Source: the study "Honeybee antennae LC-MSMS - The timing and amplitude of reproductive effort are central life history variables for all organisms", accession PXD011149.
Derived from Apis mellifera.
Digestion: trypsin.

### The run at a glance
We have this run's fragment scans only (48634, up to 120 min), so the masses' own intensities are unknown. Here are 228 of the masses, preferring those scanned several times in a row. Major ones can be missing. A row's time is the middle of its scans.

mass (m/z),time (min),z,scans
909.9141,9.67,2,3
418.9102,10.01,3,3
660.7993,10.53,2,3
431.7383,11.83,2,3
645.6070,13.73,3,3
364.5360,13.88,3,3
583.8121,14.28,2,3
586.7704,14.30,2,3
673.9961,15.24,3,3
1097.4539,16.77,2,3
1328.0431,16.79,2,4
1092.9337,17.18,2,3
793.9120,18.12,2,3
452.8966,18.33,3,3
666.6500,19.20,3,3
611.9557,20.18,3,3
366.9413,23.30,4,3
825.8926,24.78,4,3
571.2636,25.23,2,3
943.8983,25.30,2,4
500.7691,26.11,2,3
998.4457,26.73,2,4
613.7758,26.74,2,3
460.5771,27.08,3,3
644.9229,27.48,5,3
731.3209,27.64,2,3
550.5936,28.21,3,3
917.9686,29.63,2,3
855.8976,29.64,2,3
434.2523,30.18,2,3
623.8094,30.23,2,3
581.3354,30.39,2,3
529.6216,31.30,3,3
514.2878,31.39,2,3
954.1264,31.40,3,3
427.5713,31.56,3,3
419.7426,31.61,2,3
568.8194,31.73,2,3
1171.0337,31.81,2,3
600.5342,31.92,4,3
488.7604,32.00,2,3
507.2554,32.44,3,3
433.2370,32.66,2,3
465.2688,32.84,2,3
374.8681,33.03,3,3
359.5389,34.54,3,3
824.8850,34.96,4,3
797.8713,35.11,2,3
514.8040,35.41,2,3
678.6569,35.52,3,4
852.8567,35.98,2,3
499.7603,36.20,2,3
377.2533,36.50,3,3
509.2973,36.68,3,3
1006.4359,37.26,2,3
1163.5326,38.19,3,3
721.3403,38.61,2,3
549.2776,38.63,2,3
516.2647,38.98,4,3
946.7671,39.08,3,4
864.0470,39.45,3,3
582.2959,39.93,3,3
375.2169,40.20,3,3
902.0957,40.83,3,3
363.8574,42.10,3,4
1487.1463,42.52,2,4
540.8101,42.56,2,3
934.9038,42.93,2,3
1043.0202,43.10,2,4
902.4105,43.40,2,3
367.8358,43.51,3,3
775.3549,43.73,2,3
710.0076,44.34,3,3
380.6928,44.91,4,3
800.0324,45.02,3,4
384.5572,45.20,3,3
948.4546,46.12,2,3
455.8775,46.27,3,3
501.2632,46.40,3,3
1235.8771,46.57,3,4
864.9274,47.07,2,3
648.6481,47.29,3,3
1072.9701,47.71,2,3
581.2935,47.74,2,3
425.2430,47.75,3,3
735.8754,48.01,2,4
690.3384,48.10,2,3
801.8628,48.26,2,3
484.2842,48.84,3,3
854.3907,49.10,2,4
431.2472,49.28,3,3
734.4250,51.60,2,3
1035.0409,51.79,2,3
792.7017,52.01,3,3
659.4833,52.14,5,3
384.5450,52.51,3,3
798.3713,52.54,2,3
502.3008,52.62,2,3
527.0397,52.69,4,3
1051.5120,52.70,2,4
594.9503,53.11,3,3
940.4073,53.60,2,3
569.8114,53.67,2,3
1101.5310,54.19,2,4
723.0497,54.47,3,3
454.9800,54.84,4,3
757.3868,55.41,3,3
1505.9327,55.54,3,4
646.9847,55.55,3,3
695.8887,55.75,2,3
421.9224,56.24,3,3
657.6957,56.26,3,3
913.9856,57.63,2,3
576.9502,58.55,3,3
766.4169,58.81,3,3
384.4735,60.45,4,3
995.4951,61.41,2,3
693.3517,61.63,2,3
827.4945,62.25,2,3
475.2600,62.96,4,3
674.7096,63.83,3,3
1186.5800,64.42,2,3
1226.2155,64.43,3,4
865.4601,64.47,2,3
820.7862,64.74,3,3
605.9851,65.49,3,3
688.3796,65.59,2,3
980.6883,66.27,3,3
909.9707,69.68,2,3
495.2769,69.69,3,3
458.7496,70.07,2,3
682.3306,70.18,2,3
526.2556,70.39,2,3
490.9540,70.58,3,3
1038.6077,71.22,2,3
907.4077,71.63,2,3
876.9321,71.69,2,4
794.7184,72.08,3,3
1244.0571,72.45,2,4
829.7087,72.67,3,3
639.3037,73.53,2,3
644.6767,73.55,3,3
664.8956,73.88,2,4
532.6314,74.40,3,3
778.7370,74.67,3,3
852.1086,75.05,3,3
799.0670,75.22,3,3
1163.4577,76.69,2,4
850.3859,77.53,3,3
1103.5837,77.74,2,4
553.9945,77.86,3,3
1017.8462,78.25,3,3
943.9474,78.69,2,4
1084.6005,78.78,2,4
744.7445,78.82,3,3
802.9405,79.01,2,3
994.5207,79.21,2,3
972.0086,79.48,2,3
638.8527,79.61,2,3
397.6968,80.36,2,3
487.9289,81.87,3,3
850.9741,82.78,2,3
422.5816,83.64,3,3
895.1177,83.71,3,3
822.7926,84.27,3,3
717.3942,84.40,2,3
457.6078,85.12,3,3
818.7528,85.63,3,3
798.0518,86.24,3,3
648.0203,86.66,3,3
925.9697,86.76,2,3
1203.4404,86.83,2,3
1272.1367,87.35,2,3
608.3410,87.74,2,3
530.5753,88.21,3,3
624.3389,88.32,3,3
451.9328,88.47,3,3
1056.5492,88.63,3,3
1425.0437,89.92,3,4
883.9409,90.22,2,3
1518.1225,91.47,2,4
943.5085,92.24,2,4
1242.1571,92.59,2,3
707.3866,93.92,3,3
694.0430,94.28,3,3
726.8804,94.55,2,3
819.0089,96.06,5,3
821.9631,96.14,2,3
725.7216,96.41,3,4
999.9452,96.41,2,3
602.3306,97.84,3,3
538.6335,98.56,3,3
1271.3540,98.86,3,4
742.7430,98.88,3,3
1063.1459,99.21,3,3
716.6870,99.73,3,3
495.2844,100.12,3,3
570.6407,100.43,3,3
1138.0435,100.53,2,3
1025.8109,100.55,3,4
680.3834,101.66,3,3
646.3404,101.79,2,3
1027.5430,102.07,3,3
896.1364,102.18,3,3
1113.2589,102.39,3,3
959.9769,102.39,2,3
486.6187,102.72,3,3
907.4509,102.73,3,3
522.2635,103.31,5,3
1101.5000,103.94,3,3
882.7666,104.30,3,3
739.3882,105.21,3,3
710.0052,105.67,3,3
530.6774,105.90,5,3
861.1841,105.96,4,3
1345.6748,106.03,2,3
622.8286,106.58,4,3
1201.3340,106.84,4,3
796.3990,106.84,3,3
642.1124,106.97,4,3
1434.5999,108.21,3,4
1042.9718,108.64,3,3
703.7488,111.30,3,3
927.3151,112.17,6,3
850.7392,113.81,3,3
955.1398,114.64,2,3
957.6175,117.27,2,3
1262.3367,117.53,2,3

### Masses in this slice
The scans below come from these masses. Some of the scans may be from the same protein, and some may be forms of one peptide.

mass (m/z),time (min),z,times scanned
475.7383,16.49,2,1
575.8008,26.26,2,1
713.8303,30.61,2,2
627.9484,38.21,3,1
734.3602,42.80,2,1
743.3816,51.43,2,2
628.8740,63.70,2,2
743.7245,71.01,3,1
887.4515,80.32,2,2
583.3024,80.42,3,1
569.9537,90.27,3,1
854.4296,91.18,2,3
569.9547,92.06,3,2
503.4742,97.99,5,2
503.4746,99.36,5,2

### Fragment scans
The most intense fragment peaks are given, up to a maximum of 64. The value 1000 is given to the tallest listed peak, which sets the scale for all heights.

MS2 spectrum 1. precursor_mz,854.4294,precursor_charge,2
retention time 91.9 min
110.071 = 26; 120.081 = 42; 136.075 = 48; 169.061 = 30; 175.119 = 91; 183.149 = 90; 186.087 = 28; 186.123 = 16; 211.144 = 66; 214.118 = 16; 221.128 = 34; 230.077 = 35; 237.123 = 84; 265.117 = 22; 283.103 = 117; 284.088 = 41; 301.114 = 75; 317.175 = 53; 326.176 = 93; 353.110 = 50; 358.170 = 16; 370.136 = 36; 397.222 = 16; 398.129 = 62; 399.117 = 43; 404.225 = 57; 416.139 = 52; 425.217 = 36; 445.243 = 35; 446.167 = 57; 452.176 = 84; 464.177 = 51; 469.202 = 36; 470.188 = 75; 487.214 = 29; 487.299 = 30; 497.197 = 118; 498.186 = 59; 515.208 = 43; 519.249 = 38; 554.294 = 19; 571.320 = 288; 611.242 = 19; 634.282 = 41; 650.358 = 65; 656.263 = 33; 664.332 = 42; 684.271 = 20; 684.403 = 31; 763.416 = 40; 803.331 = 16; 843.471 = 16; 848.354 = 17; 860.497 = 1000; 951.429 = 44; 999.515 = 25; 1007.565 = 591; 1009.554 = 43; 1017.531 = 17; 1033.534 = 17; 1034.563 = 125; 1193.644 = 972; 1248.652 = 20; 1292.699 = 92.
Putative peptide: EGDNVWFPIYAIQR, 0.98
From: Uncharacterized protein LOC725621 (LOC725621, A0A7M7MTQ2)
Ion assignments: immonium F 120.08; immonium Y 136.08; b2-18 169.06; y1 175.12; int(PI-28) 183.15; int(NV-28) 186.12; int(PI) 211.14; int(NV) 214.12; int(DN) 230.08; b3-18 284.09; b4-18 398.13; b4-17 399.12; b4 416.14; int(PIYA) 445.24; a5 487.21; y4 487.30; b5-18 497.20; b5-17 498.19; b5 515.21; y5 650.36; y7-17 843.47; b7 848.35; y7 860.50; y8 1007.57; y9 1193.64

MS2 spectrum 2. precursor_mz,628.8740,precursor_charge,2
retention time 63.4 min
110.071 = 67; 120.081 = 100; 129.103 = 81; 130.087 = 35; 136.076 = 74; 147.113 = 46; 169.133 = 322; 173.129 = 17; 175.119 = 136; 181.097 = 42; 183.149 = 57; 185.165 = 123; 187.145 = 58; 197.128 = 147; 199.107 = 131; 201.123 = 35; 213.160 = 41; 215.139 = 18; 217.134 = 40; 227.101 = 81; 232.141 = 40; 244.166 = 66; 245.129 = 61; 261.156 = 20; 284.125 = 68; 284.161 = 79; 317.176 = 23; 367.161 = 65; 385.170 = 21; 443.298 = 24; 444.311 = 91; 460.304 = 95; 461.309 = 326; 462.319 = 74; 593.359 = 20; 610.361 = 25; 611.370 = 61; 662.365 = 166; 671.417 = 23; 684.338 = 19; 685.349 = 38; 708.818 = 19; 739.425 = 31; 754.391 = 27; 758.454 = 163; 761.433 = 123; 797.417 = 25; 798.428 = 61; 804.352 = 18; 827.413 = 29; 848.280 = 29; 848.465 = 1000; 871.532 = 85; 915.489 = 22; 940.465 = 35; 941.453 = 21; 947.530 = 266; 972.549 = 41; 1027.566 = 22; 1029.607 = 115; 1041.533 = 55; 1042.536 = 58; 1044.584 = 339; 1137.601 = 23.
Putative peptide: VLPVSVC(+57.02)TLLR, 0.99
From: Uncharacterized protein LOC725621 (LOC725621, A0A7M7MTQ2)
Ion assignments: y1 175.12; a2 185.17; b2 213.16; int(PVS) 284.16; y5 662.37; y6 761.43; y7 848.47; y8 947.53; y9-17 1027.57; y9 1044.58

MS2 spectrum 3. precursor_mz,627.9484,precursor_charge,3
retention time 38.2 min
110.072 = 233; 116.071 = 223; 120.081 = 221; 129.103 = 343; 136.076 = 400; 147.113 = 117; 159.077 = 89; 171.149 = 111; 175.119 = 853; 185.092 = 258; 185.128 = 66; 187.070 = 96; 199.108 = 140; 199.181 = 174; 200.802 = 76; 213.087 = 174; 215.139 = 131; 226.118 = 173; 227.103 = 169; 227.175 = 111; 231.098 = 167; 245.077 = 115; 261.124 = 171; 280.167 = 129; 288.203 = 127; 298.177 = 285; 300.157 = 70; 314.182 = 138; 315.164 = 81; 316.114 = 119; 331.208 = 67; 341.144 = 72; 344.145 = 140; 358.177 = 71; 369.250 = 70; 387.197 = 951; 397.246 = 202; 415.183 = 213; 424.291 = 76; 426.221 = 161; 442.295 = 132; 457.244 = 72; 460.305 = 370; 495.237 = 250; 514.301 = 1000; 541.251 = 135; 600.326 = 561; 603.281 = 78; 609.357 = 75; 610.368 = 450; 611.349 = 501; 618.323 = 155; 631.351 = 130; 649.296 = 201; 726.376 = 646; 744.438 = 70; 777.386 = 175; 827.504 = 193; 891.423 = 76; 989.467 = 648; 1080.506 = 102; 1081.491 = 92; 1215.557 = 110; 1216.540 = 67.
Putative peptide: DPQYYPEPDKFDPDR, 0.99
From: Uncharacterized protein LOC725621 (LOC725621, A0A7M7MTQ2)
Ion assignments: immonium F 120.08; immonium Y 136.08; y1 175.12; a2 185.09; b2 213.09; b3 341.14; y3 387.20; y8^2+ 495.24; y5 649.30; y6 777.39; y8 989.47; y10 1215.56

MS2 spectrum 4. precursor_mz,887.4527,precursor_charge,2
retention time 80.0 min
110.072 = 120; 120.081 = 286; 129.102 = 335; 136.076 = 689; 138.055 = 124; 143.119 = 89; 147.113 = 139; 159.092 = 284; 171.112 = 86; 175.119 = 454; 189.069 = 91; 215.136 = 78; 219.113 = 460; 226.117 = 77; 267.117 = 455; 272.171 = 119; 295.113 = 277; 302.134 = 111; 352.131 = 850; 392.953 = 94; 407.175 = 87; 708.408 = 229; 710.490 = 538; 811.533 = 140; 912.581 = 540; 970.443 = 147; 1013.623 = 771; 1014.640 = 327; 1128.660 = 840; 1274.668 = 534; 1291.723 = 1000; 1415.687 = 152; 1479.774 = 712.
Putative peptide: YMGMYDTTTPVLLIR, 0.99
From: Uncharacterized protein LOC725621 (LOC725621, A0A7M7MTQ2)
Ion assignments: immonium Y 136.08; y1 175.12; int(MG) 189.07; a2 267.12; b2 295.11; b3 352.13; y6 710.49; y7 811.53; y8 912.58; y9 1013.62; y10 1128.66; y11 1291.72; y13 1479.77

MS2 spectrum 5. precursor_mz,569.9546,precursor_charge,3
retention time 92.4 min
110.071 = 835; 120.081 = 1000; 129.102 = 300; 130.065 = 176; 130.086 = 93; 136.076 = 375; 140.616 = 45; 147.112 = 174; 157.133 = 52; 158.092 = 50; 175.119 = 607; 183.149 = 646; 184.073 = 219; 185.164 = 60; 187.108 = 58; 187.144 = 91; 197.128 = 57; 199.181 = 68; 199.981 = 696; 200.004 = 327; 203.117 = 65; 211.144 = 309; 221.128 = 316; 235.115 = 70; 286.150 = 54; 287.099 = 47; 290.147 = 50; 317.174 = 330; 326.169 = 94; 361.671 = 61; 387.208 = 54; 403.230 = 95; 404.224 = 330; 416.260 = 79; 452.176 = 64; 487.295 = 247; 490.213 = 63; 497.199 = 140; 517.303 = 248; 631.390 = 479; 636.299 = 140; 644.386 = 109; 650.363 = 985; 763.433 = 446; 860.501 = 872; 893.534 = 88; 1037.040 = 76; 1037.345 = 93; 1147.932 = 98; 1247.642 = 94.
Same neutral mass as scan 1, at another charge. The peaks in common include scan 1's y1, y4, y5 and y7.
Putative peptide: EGDNVWFPIYAIQR, 0.90
From: Uncharacterized protein LOC725621 (LOC725621, A0A7M7MTQ2)
Ion assignments: immonium F 120.08; immonium Y 136.08; y1-17 158.09; y1 175.12; int(PI-28) 183.15; int(PI) 211.14; y2-17 286.15; int(GDN) 287.10; y5-17^2+ 317.17; y3 416.26; y4 487.30; b5-18 497.20; y5 650.36; y6 763.43; y7 860.50

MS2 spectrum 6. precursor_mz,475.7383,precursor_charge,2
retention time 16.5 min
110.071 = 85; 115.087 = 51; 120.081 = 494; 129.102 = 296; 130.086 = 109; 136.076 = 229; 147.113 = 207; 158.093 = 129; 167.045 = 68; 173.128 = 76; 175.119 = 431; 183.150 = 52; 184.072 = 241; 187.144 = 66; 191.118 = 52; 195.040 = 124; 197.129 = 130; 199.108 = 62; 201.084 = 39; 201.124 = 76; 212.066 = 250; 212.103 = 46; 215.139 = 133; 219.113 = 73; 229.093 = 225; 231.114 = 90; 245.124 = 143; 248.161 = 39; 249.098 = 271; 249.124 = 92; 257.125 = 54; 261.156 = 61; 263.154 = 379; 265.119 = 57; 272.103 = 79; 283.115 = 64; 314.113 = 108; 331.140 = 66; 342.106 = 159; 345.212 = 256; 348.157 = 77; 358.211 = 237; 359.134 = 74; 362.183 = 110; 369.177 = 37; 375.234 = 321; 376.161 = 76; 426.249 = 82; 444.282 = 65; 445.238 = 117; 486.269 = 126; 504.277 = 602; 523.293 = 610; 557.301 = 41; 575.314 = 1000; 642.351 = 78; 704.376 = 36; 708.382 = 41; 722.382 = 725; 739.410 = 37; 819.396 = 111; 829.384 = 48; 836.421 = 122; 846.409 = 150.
Putative peptide: NNFAEISR, 0.99
From: Uncharacterized protein LOC725621 (LOC725621, A0A7M7MTQ2)
Ion assignments: immonium F 120.08; y1-17 158.09; int(IS-28) 173.13; y1 175.12; int(FA-28) 191.12; int(IS) 201.12; b2-17 212.07; int(FA) 219.11; b2 229.09; y2-17 245.12; int(FAE) 348.16; y3-17 358.21; b3-17 359.13; y3 375.23; b3 376.16; y4-18 486.27; y4 504.28; y5-18 557.30; y5 575.31; y6-18 704.38; y6 722.38; y7-17 819.40; y7 836.42

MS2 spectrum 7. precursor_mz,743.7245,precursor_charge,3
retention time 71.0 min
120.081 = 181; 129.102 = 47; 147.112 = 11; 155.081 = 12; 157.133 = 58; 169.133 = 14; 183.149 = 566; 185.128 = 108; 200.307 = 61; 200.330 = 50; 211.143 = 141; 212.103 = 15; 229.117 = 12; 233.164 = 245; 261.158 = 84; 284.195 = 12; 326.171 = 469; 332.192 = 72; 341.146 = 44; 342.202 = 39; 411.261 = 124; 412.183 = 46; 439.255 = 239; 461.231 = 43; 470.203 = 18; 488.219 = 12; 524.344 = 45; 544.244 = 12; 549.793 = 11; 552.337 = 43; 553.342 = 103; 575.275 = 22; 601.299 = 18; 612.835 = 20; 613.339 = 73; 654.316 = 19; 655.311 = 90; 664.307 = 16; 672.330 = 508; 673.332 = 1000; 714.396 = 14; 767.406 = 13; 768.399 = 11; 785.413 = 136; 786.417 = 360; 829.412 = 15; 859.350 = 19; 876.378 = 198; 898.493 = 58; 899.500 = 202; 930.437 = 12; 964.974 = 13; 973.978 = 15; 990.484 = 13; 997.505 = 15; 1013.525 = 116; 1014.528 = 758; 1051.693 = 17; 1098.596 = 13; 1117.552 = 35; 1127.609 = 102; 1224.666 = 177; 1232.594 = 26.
Putative peptide: IAVPGTTMLIDKIPDRYPDN, 0.90
From: Uncharacterized protein LOC725621 (LOC725621, A0A7M7MTQ2)
Ion assignments: a2 157.13; b2 185.13; b3 284.20; int(IPD) 326.17; int(LID) 342.20; int(PGTTML) 601.30; y5 664.31; y11^2+ 673.33; y7-17 859.35; y7 876.38; y17-17^2+ 964.97; y18-17^2+ 1014.53; y9 1117.55; y10 1232.59
Likely also present: FIPIDILPNEAGGK (2+, m/z 742.41): y1 147.11; b2 261.16; y4 332.19; y5 461.23; y6 575.28; y7 672.33; y8 785.41; y9 898.49; y10 1013.53

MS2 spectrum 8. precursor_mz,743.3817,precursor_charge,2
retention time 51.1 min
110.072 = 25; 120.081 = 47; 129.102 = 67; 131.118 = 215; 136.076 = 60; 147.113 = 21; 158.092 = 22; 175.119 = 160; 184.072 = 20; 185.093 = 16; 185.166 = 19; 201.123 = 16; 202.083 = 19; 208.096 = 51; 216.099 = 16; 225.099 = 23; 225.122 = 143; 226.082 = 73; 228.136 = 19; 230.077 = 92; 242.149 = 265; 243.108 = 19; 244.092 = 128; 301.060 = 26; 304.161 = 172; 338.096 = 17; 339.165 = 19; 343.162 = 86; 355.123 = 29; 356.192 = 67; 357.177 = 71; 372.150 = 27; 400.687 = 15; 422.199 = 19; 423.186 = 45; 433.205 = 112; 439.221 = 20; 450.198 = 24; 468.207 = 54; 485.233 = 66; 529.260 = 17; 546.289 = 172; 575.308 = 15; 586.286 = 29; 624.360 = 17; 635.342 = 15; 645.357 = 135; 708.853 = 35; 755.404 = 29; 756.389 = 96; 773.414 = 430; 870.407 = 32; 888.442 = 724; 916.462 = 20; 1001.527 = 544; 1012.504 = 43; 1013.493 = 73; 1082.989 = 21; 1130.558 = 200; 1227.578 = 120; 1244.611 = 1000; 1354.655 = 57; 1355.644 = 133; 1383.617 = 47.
Putative peptide: LQNEIDQVLEER, 0.99
From: Uncharacterized protein LOC725621 (LOC725621, A0A7M7MTQ2)
Ion assignments: y1-17 158.09; y1 175.12; int(NE-28) 216.10; b2-17 225.12; int(NE-18) 226.08; int(QV) 228.14; b2 242.15; int(QN) 243.11; int(NE) 244.09; y2 304.16; b3-17 339.17; int(DQV) 343.16; b3 356.19; int(NEI) 357.18; int(QNE) 372.15; y3 433.21; b4-17 468.21; b4 485.23; y4-17 529.26; y4 546.29; y5 645.36; y6-18 755.40; y6-17 756.39; y6 773.41; y7 888.44; y8 1001.53; y9 1130.56; y10-17 1227.58; y10 1244.61; y11-18 1354.66; y11-17 1355.64

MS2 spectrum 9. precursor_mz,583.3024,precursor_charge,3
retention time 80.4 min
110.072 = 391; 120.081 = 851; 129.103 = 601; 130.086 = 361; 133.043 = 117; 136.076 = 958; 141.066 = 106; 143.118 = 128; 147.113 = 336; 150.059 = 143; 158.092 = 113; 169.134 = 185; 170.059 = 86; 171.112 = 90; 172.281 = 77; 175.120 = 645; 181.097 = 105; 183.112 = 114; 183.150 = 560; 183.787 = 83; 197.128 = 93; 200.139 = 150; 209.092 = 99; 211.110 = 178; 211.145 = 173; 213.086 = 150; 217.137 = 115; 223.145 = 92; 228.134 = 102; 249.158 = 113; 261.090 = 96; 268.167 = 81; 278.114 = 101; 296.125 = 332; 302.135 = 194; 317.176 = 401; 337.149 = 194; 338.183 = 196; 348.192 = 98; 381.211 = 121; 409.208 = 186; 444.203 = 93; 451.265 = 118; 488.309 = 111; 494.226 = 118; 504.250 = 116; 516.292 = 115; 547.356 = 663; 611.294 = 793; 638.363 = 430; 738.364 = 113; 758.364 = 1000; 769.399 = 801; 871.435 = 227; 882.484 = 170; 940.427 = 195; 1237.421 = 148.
Putative peptide: GIVRPDMIQLMMESK, 0.99
From: Uncharacterized protein LOC725621 (LOC725621, A0A7M7MTQ2)
Ion assignments: y1-18 129.10; y1-17 130.09; a2 143.12; y1 147.11; b2 171.11; y4 494.23; b6 638.36; b7 769.40; b8 882.48

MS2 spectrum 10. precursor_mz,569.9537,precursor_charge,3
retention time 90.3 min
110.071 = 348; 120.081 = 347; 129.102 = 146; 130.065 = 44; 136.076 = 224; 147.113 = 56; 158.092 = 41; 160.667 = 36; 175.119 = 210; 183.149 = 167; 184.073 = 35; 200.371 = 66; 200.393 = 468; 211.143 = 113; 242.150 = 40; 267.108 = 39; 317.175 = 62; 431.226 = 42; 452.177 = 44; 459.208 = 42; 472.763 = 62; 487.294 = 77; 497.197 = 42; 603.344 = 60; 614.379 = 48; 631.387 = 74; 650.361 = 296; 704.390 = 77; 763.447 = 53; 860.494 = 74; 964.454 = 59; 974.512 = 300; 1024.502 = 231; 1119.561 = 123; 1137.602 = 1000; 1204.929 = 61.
The same precursor as scan 5, but 2 min earlier. The peaks in common include scan 5's y1, y4, y5, y6 and y7.
Putative peptide: EGDNVWFPIYAIQR, 0.90
From: Uncharacterized protein LOC725621 (LOC725621, A0A7M7MTQ2)
Ion assignments: immonium F 120.08; immonium Y 136.08; y1-17 158.09; y1 175.12; y5-17^2+ 317.18; y4 487.29; b5-18 497.20; y5 650.36; y6 763.45; y7 860.49

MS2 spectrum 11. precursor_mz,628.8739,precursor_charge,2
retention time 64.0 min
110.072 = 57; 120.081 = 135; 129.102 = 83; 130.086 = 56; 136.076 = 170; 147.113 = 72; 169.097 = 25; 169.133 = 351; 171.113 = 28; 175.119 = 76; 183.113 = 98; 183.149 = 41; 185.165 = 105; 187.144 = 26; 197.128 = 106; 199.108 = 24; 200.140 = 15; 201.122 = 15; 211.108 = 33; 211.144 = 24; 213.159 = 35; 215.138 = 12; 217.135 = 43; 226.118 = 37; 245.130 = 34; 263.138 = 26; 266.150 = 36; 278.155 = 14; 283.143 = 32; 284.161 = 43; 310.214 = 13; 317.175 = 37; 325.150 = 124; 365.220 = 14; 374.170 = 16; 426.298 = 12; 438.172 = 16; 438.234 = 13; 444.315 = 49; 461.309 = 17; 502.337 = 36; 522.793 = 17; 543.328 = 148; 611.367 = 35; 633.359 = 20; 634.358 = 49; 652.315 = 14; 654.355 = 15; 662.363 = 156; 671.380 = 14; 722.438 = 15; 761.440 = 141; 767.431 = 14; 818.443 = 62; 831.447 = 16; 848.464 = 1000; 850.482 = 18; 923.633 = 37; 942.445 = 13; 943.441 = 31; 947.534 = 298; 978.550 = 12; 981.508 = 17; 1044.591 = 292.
Same precursor as scan 2. The peaks in common include that scan's b2, y1, y5, y6, y7, y8 and y9.
Putative peptide: VLPVSVC(+57.02)TLLR, 0.99
From: Uncharacterized protein LOC725621 (LOC725621, A0A7M7MTQ2)
Ion assignments: int(PV-28) 169.13; y1 175.12; int(LP-28) 183.15; a2 185.17; int(TL-28) 187.14; int(PV) 197.13; int(LP) 211.14; b2 213.16; int(TL) 215.14; int(PVS-18) 266.15; int(PVS) 284.16; b3 310.21; y4 502.34; y9^2+ 522.79; y5 662.36; y6 761.44; y7-17 831.45; y7 848.46; y8 947.53; y9 1044.59

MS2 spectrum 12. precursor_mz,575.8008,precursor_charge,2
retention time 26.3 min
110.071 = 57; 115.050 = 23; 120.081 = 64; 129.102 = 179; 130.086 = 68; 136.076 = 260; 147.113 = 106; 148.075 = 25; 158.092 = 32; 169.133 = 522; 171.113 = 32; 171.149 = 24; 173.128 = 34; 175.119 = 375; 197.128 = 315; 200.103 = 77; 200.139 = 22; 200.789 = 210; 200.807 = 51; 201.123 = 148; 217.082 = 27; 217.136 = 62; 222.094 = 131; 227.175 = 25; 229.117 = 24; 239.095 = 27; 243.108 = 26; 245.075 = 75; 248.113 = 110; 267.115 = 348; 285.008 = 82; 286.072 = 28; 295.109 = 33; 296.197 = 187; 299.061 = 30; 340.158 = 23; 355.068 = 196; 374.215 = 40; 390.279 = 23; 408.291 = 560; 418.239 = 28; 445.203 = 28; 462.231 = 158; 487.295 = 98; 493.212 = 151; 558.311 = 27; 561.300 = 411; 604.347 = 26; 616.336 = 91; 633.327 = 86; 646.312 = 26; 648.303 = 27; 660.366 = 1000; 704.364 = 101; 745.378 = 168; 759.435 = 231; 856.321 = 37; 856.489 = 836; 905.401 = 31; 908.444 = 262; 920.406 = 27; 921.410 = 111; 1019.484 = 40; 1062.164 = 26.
Putative peptide: MYPVVVATDR, 0.99
From: Uncharacterized protein LOC725621 (LOC725621, A0A7M7MTQ2)
Ion assignments: immonium Y 136.08; y1-17 158.09; int(PV-28) 169.13; int(VA) 171.11; y1 175.12; int(PV) 197.13; int(TD) 217.08; a2 267.12; b2 295.11; int(PVV) 296.20; y4-17 445.20; y4 462.23; y5 561.30; y6 660.37; y7 759.44; y8 856.49

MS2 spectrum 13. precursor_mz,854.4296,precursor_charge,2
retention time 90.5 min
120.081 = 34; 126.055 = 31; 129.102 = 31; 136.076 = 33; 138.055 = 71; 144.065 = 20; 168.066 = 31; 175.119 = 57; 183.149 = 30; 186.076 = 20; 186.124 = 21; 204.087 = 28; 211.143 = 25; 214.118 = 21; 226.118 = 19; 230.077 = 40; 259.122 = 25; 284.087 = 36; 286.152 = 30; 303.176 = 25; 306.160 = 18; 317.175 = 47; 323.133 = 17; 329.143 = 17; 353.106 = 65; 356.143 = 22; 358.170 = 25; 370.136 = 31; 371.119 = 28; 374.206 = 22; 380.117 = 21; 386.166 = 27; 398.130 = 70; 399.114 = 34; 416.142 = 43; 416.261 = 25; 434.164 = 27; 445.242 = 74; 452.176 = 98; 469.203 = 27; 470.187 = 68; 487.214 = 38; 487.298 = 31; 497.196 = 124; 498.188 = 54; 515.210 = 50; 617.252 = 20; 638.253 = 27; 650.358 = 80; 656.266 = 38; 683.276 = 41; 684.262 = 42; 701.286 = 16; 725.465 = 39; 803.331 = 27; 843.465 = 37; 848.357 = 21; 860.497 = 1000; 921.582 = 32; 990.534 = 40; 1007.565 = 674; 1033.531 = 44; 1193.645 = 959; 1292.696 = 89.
The same precursor as scan 1. Shared peaks include that scan's b5, b7, y1, y4, y5, y7, y8 and y9.
Putative peptide: EGDNVWFPIYAIQR, 0.99
From: Uncharacterized protein LOC725621 (LOC725621, A0A7M7MTQ2)
Ion assignments: immonium F 120.08; immonium Y 136.08; y1 175.12; int(PI-28) 183.15; int(NV-28) 186.12; int(PI) 211.14; int(NV) 214.12; int(DN) 230.08; b3-18 284.09; y2-17 286.15; y2 303.18; int(DNV) 329.14; int(PIY) 374.21; int(GDNV) 386.17; b4-18 398.13; b4-17 399.11; b4 416.14; y3 416.26; int(PIYA) 445.24; a5 487.21; y4 487.30; b5-18 497.20; b5-17 498.19; b5 515.21; y5 650.36; b6-18 683.28; b6-17 684.26; b6 701.29; y7-17 843.47; b7 848.36; y7 860.50; y8-17 990.53; y8 1007.57; y9 1193.65

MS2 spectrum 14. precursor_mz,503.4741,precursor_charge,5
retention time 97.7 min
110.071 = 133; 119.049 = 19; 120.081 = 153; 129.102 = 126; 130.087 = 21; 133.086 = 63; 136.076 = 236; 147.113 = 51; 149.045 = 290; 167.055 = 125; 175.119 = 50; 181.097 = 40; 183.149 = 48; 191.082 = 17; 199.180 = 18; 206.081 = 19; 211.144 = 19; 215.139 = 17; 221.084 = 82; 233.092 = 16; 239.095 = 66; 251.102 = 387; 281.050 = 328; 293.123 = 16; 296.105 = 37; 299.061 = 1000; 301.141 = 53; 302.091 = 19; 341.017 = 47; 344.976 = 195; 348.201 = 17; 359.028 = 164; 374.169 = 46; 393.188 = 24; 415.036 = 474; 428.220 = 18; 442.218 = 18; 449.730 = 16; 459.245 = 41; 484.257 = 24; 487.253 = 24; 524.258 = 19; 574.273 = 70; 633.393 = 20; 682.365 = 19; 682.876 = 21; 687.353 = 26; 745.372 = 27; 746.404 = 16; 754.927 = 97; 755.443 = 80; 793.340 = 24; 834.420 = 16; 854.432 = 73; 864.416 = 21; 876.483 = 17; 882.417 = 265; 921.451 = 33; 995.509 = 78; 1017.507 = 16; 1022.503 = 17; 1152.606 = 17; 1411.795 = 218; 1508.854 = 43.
Putative peptide: VC(+57.02)MKPFELPPNRPGEKPYLLK, 0.60
From: Uncharacterized protein LOC725621 (LOC725621, A0A7M7MTQ2), if the peptide is right
Ion assignments: immonium F 120.08; y1-18 129.10; y1-17 130.09; immonium Y 136.08; y1 147.11; y5 633.39; y13^2+ 754.93; y12 1411.80; y13 1508.85

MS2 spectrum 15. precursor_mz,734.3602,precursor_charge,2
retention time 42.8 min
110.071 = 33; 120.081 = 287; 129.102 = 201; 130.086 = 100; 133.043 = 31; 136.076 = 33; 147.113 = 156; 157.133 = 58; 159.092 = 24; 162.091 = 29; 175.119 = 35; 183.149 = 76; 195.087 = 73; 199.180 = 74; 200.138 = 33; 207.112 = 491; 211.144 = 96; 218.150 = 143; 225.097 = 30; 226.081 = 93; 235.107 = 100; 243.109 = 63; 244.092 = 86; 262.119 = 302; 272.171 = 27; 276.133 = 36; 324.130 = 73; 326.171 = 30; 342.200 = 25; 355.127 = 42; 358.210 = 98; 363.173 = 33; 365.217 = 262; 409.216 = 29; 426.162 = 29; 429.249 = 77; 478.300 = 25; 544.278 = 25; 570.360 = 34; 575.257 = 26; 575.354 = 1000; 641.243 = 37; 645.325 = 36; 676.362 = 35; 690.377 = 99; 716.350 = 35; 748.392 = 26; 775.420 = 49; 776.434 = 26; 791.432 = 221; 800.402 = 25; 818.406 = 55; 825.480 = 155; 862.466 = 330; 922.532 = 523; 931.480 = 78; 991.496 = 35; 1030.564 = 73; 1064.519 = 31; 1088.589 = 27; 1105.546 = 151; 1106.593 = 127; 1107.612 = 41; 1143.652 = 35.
Putative peptide: SFQNEATDPLFAK, 0.99
From: Uncharacterized protein LOC725621 (LOC725621, A0A7M7MTQ2)
Ion assignments: immonium F 120.08; y1-18 129.10; y1-17 130.09; y1 147.11; int(PL-28) 183.15; y2-18 200.14; a2 207.11; int(PL) 211.14; y2 218.15; int(NE-18) 226.08; b2 235.11; int(QN) 243.11; int(NE) 244.09; int(FQ) 276.13; int(DPL) 326.17; int(PLF) 358.21; b3 363.17; y3 365.22; int(PLFA) 429.25; y4 478.30; y10-18^2+ 544.28; y5 575.35; y6 690.38; y7 791.43; y8 862.47; y9 991.50; y10 1105.55

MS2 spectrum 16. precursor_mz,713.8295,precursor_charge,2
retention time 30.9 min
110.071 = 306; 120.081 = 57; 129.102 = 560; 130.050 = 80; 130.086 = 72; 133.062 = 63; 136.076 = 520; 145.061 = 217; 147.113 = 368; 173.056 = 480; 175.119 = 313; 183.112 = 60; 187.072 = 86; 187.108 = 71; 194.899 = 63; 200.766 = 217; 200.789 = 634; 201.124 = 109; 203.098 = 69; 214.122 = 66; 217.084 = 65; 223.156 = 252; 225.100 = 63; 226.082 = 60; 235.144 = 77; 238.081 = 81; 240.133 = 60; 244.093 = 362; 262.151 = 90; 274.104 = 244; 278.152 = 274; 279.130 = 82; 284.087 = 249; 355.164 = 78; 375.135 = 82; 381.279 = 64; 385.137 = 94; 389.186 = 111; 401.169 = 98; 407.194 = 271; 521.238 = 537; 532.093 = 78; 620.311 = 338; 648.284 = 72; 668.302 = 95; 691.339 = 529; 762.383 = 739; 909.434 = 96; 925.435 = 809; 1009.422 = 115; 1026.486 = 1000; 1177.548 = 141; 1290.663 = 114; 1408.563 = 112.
Putative peptide: DGEVTYAAVNEMK, 0.99
From: Uncharacterized protein LOC725621 (LOC725621, A0A7M7MTQ2)
Ion assignments: y1-18 129.10; y1-17 130.09; immonium Y 136.08; a2 145.06; y1 147.11; b2 173.06; int(VT-18) 183.11; int(GE) 187.07; int(VT) 201.12; int(NE-18) 226.08; int(NE) 244.09; a3 274.10; y2 278.15; b3-18 284.09; int(NEM) 375.14; y3-18 389.19; b4 401.17; y3 407.19; y4 521.24; y5 620.31; y6 691.34; y7 762.38; y8 925.44; y9 1026.49

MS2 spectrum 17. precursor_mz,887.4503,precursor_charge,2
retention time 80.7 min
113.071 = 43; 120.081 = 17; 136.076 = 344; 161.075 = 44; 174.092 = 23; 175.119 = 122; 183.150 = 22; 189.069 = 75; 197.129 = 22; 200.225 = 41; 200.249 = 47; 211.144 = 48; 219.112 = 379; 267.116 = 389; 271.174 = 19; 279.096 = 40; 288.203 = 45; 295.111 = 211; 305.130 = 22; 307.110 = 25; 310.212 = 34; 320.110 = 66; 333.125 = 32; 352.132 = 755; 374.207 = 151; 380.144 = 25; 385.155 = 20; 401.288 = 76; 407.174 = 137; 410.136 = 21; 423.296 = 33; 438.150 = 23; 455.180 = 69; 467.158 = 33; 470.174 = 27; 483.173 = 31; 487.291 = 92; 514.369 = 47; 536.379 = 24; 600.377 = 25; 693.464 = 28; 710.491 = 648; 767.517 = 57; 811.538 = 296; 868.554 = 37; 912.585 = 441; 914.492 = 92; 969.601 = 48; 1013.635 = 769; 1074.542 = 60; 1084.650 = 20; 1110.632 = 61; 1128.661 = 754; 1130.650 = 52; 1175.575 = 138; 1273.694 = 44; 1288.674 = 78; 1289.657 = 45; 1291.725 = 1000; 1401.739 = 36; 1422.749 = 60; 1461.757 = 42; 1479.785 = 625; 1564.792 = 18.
The same precursor as scan 4. Recurring here: scan 4's y1, y6, y7, y8, y9, y10, y11 and y13.
Putative peptide: YMGMYDTTTPVLLIR, 0.99
From: Uncharacterized protein LOC725621 (LOC725621, A0A7M7MTQ2)
Ion assignments: immonium Y 136.08; int(MG-28) 161.08; y1 175.12; int(MG) 189.07; int(PV) 197.13; a2 267.12; y2-17 271.17; int(YD) 279.10; y2 288.20; b2 295.11; int(PVL) 310.21; int(MGM) 320.11; b3 352.13; int(YDT) 380.14; y3 401.29; int(MYD) 410.14; int(PVLL) 423.30; a4 455.18; int(GMYD) 467.16; b4 483.17; y4 514.37; int(PVLLI) 536.38; y6-17 693.46; y6 710.49; y7 811.54; y8 912.59; y9 1013.64; y10 1128.66; y11 1291.73; y13 1479.79

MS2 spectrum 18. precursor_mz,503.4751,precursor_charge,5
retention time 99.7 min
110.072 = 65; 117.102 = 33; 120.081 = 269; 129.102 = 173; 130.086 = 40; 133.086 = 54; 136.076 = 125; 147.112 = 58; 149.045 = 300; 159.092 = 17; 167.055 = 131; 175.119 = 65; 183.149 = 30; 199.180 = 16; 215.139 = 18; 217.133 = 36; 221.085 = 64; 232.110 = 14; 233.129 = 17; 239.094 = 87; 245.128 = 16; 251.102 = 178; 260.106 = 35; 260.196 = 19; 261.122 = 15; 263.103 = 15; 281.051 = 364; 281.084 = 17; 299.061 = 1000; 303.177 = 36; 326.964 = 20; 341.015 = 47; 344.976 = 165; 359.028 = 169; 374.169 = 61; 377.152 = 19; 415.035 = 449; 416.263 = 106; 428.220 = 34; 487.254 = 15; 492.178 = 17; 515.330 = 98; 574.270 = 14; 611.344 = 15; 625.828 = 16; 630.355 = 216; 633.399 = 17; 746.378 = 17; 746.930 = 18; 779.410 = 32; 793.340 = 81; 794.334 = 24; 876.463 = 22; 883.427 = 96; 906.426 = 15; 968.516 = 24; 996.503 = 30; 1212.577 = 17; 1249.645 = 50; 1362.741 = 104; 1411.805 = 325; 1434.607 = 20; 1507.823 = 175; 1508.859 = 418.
Putative peptide: VC(+57.02)MKPFELPPNRPGEKPYLLK, 0.90
From: Uncharacterized protein LOC725621 (LOC725621, A0A7M7MTQ2)
Ion assignments: immonium F 120.08; y1-18 129.10; y1-17 130.09; immonium Y 136.08; y1 147.11; a2 232.11; b2 260.11; y2 260.20; int(PFE) 374.17; int(PFEL) 487.25; y5 633.40; y12 1411.81; y13 1508.86

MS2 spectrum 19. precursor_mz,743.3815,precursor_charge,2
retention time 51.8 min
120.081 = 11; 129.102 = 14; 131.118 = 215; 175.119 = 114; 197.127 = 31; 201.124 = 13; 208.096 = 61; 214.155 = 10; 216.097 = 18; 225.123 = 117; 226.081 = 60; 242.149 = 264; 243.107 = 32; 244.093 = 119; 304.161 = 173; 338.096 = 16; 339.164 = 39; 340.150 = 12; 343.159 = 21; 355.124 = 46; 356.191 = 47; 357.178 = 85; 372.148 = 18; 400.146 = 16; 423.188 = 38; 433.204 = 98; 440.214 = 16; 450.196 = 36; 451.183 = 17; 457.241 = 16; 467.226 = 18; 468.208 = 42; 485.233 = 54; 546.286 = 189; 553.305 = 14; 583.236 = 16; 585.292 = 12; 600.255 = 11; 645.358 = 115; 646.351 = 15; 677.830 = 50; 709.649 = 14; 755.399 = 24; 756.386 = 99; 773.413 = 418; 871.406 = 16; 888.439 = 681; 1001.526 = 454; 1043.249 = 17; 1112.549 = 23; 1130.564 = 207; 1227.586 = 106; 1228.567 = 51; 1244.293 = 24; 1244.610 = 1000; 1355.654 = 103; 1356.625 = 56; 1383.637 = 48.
Same precursor as scan 8. The peaks in common include scan 8's y3, y4, y5, y6, y7, y8, y9 and y10.
Putative peptide: LQNEIDQVLEER, 0.99
From: Uncharacterized protein LOC725621 (LOC725621, A0A7M7MTQ2)
Ion assignments: y1 175.12; a2 214.16; int(NE-28) 216.10; b2-17 225.12; int(NE-18) 226.08; b2 242.15; int(QN) 243.11; int(NE) 244.09; y2 304.16; b3-17 339.16; int(DQV) 343.16; b3 356.19; int(NEI) 357.18; int(QNE) 372.15; y3 433.20; a4 457.24; b4-18 467.23; b4-17 468.21; b4 485.23; y4 546.29; y5 645.36; y11-18^2+ 677.83; y6-18 755.40; y6-17 756.39; y6 773.41; y7-17 871.41; y7 888.44; y8 1001.53; y9-18 1112.55; y9 1130.56; y10-17 1227.59; y10 1244.61; y11-17 1355.65

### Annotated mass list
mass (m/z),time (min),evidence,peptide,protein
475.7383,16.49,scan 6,NNFAEISR,Uncharacterized protein LOC725621 (A0A7M7MTQ2)
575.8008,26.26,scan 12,MYPVVVATDR,Uncharacterized protein LOC725621 (A0A7M7MTQ2)
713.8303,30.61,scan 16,DGEVTYAAVNEMK,Uncharacterized protein LOC725621 (A0A7M7MTQ2)
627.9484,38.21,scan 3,DPQYYPEPDKFDPDR,Uncharacterized protein LOC725621 (A0A7M7MTQ2)
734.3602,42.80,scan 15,SFQNEATDPLFAK,Uncharacterized protein LOC725621 (A0A7M7MTQ2)
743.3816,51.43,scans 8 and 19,LQNEIDQVLEER,Uncharacterized protein LOC725621 (A0A7M7MTQ2)
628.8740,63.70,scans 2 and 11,VLPVSVC(+57.02)TLLR,Uncharacterized protein LOC725621 (A0A7M7MTQ2)
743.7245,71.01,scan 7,IAVPGTTMLIDKIPDRYPDN,Uncharacterized protein LOC725621 (A0A7M7MTQ2)
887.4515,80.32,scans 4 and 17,YMGMYDTTTPVLLIR,Uncharacterized protein LOC725621 (A0A7M7MTQ2)
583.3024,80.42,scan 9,GIVRPDMIQLMMESK,Uncharacterized protein LOC725621 (A0A7M7MTQ2)
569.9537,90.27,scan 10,EGDNVWFPIYAIQR,Uncharacterized protein LOC725621 (A0A7M7MTQ2)
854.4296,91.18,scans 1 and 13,EGDNVWFPIYAIQR,Uncharacterized protein LOC725621 (A0A7M7MTQ2)
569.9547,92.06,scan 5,EGDNVWFPIYAIQR,Uncharacterized protein LOC725621 (A0A7M7MTQ2)
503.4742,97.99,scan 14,VC(+57.02)MKPFELPPNRPGEKPYLLK (uncertain),"Uncharacterized protein LOC725621 (A0A7M7MTQ2), if the peptide is right"
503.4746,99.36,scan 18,VC(+57.02)MKPFELPPNRPGEKPYLLK,Uncharacterized protein LOC725621 (A0A7M7MTQ2)

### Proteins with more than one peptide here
- Scans 1, 2, 3, 4, 5, 6, 7, 8, 9, 10, 11, 12, 13, 15, 16, 17, 18 and 19: 12 peptides of Uncharacterized protein LOC725621 (LOC725621, A0A7M7MTQ2). These scans cover residues 584-591, 602-616, 637-649, 759-769, 796-810, 860-884, 896-955 and 1042-1061 of its 1061 residues. Scan 14 may belong here too.